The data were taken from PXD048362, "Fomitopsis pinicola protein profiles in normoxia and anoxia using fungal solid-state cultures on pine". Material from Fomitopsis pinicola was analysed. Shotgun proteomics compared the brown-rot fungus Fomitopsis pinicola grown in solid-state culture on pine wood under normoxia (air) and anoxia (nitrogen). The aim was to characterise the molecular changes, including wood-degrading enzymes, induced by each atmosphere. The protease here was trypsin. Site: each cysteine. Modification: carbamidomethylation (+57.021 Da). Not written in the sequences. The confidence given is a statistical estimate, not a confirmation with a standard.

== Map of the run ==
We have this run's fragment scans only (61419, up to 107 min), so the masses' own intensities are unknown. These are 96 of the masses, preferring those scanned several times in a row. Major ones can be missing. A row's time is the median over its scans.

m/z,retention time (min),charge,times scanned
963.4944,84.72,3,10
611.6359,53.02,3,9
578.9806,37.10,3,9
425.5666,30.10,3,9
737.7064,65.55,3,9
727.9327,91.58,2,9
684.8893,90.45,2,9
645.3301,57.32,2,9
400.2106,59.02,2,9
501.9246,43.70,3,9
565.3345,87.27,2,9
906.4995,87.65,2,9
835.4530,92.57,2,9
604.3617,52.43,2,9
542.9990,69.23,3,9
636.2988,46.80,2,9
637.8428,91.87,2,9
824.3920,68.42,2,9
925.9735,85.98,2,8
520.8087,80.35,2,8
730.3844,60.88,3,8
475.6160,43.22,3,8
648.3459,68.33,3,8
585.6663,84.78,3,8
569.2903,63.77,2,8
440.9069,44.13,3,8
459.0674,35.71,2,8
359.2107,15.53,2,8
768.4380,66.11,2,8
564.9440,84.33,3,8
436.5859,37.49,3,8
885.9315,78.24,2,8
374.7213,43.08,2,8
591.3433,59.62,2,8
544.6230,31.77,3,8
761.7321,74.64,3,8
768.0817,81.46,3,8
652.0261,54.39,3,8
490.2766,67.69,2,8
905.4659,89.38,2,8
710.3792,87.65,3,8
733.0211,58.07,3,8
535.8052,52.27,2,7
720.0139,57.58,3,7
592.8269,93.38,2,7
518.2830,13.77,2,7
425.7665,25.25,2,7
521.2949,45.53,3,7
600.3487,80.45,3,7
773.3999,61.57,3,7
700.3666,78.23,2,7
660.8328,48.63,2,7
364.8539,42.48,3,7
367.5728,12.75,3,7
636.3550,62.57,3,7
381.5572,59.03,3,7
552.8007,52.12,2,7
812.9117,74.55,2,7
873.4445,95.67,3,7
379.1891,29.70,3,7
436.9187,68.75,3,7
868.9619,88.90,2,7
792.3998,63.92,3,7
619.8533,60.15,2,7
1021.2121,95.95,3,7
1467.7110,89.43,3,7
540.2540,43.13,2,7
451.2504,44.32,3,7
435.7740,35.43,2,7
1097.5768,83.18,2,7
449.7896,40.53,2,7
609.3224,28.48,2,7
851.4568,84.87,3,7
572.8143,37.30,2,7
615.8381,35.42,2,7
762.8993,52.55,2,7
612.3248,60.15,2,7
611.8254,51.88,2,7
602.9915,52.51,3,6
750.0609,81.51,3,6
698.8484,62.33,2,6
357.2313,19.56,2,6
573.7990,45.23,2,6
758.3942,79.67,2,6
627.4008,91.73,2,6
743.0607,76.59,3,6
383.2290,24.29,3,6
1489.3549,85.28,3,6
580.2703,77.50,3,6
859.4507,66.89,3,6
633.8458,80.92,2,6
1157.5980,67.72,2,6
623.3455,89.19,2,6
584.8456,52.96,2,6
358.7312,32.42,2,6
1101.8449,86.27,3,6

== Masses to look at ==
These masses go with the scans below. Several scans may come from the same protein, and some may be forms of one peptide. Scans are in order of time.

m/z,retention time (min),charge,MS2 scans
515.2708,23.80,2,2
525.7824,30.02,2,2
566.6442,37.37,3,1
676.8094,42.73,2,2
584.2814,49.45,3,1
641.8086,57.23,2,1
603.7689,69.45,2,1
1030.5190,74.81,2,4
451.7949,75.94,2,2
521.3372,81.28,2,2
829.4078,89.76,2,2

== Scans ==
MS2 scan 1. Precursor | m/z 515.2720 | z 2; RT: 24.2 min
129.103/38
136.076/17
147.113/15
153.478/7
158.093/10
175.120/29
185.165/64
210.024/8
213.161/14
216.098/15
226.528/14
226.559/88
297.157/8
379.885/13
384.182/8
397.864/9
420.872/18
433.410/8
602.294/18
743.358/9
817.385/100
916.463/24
Matched peaks:
136.076 → immonium Y
158.093 → y1-17
175.120 → y1
185.165 → a2
213.161 → b2
216.098 → internal SQ
602.294 → y4
817.385 → y6
916.463 → y7
Proposed sequence: IVSQYYTR
Assignment confidence: near certain
From: 26S proteasome non-ATPase regulatory subunit 12 (DAEQUDRAFT_659347, A0A165UL95, Daedalea quercina)

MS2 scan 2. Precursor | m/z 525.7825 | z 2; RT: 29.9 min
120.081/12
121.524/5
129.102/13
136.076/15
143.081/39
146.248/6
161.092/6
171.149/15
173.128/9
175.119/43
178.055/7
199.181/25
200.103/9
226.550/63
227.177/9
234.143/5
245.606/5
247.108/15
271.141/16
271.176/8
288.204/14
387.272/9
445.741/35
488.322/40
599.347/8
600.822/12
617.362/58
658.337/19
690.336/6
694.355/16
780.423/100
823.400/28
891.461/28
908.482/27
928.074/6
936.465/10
Matched peaks:
136.076 → immonium Y
143.081 → b2
175.119 → y1
200.103 → internal AQ
271.141 → b3
271.176 → y2-17
288.204 → y2
387.272 → y3
445.741 → y7-18(2+)
488.322 → y4
599.347 → y5-18
617.362 → y5
780.423 → y6
891.461 → y7-17
908.482 → y7
Proposed sequence: AAQYETVIR
Assignment confidence: near certain
From: PCI domain-containing protein (FOMPIDRAFT_1125247, S8E6C6, Fomitopsis schrenkii)

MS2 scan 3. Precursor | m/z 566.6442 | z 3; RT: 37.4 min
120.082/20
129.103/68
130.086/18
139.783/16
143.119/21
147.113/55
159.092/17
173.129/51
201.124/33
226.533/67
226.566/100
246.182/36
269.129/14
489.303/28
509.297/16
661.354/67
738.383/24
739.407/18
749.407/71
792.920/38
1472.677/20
Matched peaks:
129.103 → y1-18
130.086 → y1-17
147.113 → y1
173.129 → a2
201.124 → b2
489.303 → y5
661.354 → y7
749.407 → y16(2+)
792.920 → y17(2+)
Proposed sequence: ISPLRGEGAGVGDASALK
Assignment confidence: very likely
From: 6-phosphogluconate dehydrogenase C-terminal domain-like protein (FOMPIDRAFT_52102, S8ECG8, Fomitopsis schrenkii)

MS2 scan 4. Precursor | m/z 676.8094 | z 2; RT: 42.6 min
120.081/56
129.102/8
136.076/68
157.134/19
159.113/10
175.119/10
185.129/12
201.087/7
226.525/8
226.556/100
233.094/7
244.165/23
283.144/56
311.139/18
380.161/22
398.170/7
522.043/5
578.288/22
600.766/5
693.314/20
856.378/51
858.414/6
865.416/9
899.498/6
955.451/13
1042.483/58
Matched peaks:
120.081 → immonium F
136.076 → immonium Y
175.119 → y1
283.144 → a2
311.139 → b2
380.161 → b3-18
398.170 → b3
578.288 → y5
693.314 → y6
856.378 → y7
955.451 → y8
1042.483 → y9
Proposed sequence: FYSVYDTTNSR
Assignment confidence: near certain
From: Peptidase A1 domain-containing protein (FOMPIDRAFT_1022024, S8G0A7, Fomitopsis schrenkii)

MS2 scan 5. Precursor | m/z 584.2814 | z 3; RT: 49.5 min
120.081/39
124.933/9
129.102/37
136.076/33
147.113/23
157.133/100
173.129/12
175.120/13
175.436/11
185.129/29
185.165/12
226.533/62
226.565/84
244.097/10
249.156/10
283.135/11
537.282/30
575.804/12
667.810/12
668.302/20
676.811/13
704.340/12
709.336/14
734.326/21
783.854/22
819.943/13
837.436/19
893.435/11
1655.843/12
Matched peaks:
120.081 → immonium F
129.102 → y1-18
147.113 → y1
157.133 → a2
185.129 → b2
537.282 → y4
667.810 → y11-18(2+)
668.302 → y11-17(2+)
676.811 → y11(2+)
709.336 → y6
734.326 → y12(2+)
783.854 → y13(2+)
837.436 → y7
Proposed sequence: AIVDQEEEKGDWGFK
Assignment confidence: near certain
From: COP9 signalosome complex subunit 2 (FOMPIDRAFT_1028754, S8FZ54, Fomitopsis schrenkii)

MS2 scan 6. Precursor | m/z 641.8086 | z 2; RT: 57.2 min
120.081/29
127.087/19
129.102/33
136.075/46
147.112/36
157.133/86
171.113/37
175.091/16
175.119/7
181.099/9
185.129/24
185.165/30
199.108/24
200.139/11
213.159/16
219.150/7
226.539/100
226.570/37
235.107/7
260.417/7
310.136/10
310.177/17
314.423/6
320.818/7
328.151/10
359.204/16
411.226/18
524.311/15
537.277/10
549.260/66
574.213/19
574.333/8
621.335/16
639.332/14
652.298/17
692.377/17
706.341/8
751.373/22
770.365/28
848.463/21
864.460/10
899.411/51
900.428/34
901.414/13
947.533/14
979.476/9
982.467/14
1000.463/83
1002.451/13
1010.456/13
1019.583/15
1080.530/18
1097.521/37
Matched peaks:
136.075 → immonium Y
175.091 → a2
175.119 → y1
537.277 → y4
652.298 → y5
751.373 → y6
864.460 → y7
979.476 → y8
1080.530 → y9
Proposed sequence: AMTDLVDAYQR
Assignment confidence: very likely
From: COP9 signalosome complex subunit 2 (FOMPIDRAFT_1028754, S8FZ54, Fomitopsis schrenkii)
Likely interfering peptide: AIPTEMDLTYK, charge 2, m/z 641.32; its peaks: y1 147.112, b2 185.129, y2 310.177, y3 411.226, y5 639.332, y7 899.411, y8 1000.463, y9 1097.521

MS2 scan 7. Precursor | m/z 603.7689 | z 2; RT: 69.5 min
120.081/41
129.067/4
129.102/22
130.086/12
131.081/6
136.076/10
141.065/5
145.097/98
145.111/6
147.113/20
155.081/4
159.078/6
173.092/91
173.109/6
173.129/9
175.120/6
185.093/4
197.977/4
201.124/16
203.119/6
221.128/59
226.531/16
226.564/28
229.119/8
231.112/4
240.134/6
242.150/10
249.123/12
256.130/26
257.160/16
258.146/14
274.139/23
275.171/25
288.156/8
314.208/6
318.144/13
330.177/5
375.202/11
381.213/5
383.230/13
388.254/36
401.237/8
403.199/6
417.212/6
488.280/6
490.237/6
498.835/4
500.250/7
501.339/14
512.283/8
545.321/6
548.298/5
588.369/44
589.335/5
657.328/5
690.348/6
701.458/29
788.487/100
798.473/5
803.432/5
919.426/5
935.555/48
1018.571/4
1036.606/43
Matched peaks:
120.081 → immonium F
129.102 → y1-18
130.086 → y1-17
131.081 → a2
141.065 → b2-18
147.113 → y1
159.078 → b2
381.213 → y3
657.328 → y5
919.426 → y7
Proposed sequence: ASEDFFESFK
Assignment confidence: likely
From: COP9 signalosome complex subunit 2 (FOMPIDRAFT_1028754, S8FZ54, Fomitopsis schrenkii), if the peptide is right

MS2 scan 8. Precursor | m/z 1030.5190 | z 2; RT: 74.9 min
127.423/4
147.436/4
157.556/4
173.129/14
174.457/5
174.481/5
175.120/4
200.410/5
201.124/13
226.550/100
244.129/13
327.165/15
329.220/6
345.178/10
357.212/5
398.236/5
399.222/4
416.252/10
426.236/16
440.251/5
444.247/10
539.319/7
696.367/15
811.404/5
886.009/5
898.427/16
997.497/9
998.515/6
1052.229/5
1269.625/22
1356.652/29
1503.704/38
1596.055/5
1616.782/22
Matched peaks:
173.129 → a2
175.120 → y1
201.124 → b2
244.129 → internal VSG
327.165 → b4-18
345.178 → b4
357.212 → internal SGVI
416.252 → a5
426.236 → b5-18
444.247 → b5
539.319 → b6-18
696.367 → y6
811.404 → y7
898.427 → y8
997.497 → y9
1269.625 → y12
1356.652 → y13
1503.704 → y14
1616.782 → y15
Proposed sequence: TVSGVIFSGNTVSDSLYGTR
Assignment confidence: near certain
From: endo-polygalacturonase (FOMPIDRAFT_159821, S8EEH7, Fomitopsis schrenkii)

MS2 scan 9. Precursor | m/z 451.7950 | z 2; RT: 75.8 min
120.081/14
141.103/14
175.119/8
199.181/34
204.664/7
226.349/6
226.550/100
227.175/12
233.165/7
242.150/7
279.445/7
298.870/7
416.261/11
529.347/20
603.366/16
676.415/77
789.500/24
Matched peaks:
120.081 → immonium F
175.119 → y1
199.181 → a2
227.175 → b2
242.150 → internal LQ
416.261 → y3
529.347 → y4
676.415 → y5
789.500 → y6
Proposed sequence: ILFLQLR
Assignment confidence: very likely
From: COP9 signalosome complex subunit 2 (FOMPIDRAFT_1028754, S8FZ54, Fomitopsis schrenkii)

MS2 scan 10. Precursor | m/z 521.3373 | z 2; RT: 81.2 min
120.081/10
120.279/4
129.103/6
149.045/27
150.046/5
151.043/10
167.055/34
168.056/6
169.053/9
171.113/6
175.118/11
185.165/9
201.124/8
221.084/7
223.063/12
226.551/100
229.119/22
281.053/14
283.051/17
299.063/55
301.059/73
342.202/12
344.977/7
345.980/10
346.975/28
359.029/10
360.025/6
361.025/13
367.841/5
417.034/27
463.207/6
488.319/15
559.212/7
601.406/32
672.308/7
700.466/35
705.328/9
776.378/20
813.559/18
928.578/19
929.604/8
Matched peaks:
175.118 → y1
201.124 → a2
229.119 → b2
342.202 → b3
488.319 → y4
601.406 → y5
700.466 → y6
813.559 → y7
928.578 → y8
Proposed sequence: IDIVLTLVR
Assignment confidence: near certain
From: PCI domain-containing protein (FOMPIDRAFT_1125247, S8E6C6, Fomitopsis schrenkii)

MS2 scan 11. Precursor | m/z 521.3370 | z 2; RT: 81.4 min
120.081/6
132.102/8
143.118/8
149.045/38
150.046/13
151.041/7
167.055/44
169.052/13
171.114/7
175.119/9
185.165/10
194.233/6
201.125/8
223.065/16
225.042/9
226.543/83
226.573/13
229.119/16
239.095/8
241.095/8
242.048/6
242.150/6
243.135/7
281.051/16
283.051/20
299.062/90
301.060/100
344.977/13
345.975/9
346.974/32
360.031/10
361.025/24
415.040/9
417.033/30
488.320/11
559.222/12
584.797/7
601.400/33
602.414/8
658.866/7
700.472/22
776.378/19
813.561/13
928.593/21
The same precursor as scan 10 and at about the same time. Recurring here: scan 10's b2, y1, y4, y5, y6, y7 and y8.
Matched peaks:
175.119 → y1
201.125 → a2
229.119 → b2
488.320 → y4
601.400 → y5
700.472 → y6
813.561 → y7
928.593 → y8
Proposed sequence: IDIVLTLVR
Assignment confidence: near certain
From: PCI domain-containing protein (FOMPIDRAFT_1125247, S8E6C6, Fomitopsis schrenkii)

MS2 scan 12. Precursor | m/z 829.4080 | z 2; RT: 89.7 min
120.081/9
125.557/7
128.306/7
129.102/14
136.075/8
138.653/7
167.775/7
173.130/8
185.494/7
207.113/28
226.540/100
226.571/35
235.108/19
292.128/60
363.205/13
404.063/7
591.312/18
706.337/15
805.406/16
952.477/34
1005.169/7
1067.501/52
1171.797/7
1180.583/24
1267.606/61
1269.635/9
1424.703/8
Matched peaks:
120.081 → immonium F
207.113 → a2
235.108 → b2
292.128 → b3
591.312 → b6
706.337 → b7
805.406 → y7
952.477 → b9
1067.501 → b10
1180.583 → y10
1267.606 → y11
Proposed sequence: SFGVSIDFVDSELSR
Assignment confidence: near certain
From: PCI domain-containing protein (FOMPIDRAFT_1125247, S8E6C6, Fomitopsis schrenkii)

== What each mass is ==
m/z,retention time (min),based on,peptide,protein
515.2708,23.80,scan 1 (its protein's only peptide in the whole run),IVSQYYTR,26S proteasome non-ATPase regulatory subunit 12 (A0A165UL95) (rests on one peptide)
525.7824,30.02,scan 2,AAQYETVIR,PCI domain-containing protein (S8E6C6)
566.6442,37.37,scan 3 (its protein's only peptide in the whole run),ISPLRGEGAGVGDASALK,6-phosphogluconate dehydrogenase C-terminal domain-like protein (S8ECG8) (rests on one peptide)
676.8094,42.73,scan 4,FYSVYDTTNSR,Peptidase A1 domain-containing protein (S8G0A7)
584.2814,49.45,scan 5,AIVDQEEEKGDWGFK,COP9 signalosome complex subunit 2 (S8FZ54)
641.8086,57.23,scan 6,AMTDLVDAYQR,COP9 signalosome complex subunit 2 (S8FZ54)
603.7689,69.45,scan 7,ASEDFFESFK (uncertain),"COP9 signalosome complex subunit 2 (S8FZ54), if the peptide is right"
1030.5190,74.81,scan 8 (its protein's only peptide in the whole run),TVSGVIFSGNTVSDSLYGTR,endo-polygalacturonase (S8EEH7) (rests on one peptide)
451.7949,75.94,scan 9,ILFLQLR,COP9 signalosome complex subunit 2 (S8FZ54)
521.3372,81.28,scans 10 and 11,IDIVLTLVR,PCI domain-containing protein (S8E6C6)
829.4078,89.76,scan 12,SFGVSIDFVDSELSR,PCI domain-containing protein (S8E6C6)

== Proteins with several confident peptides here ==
- Scans 2, 10, 11 and 12: 3 peptides of PCI domain-containing protein (FOMPIDRAFT_1125247, S8E6C6, Fomitopsis schrenkii). These scans cover residues 134-142, 319-333 and 360-368 of its 385 residues.
- Scans 5, 6 and 9: 3 peptides of COP9 signalosome complex subunit 2 (FOMPIDRAFT_1028754, S8FZ54, Fomitopsis schrenkii). These scans cover residues 59-73, 81-87 and 318-328 of its 481 residues. Scan 7 may belong here too.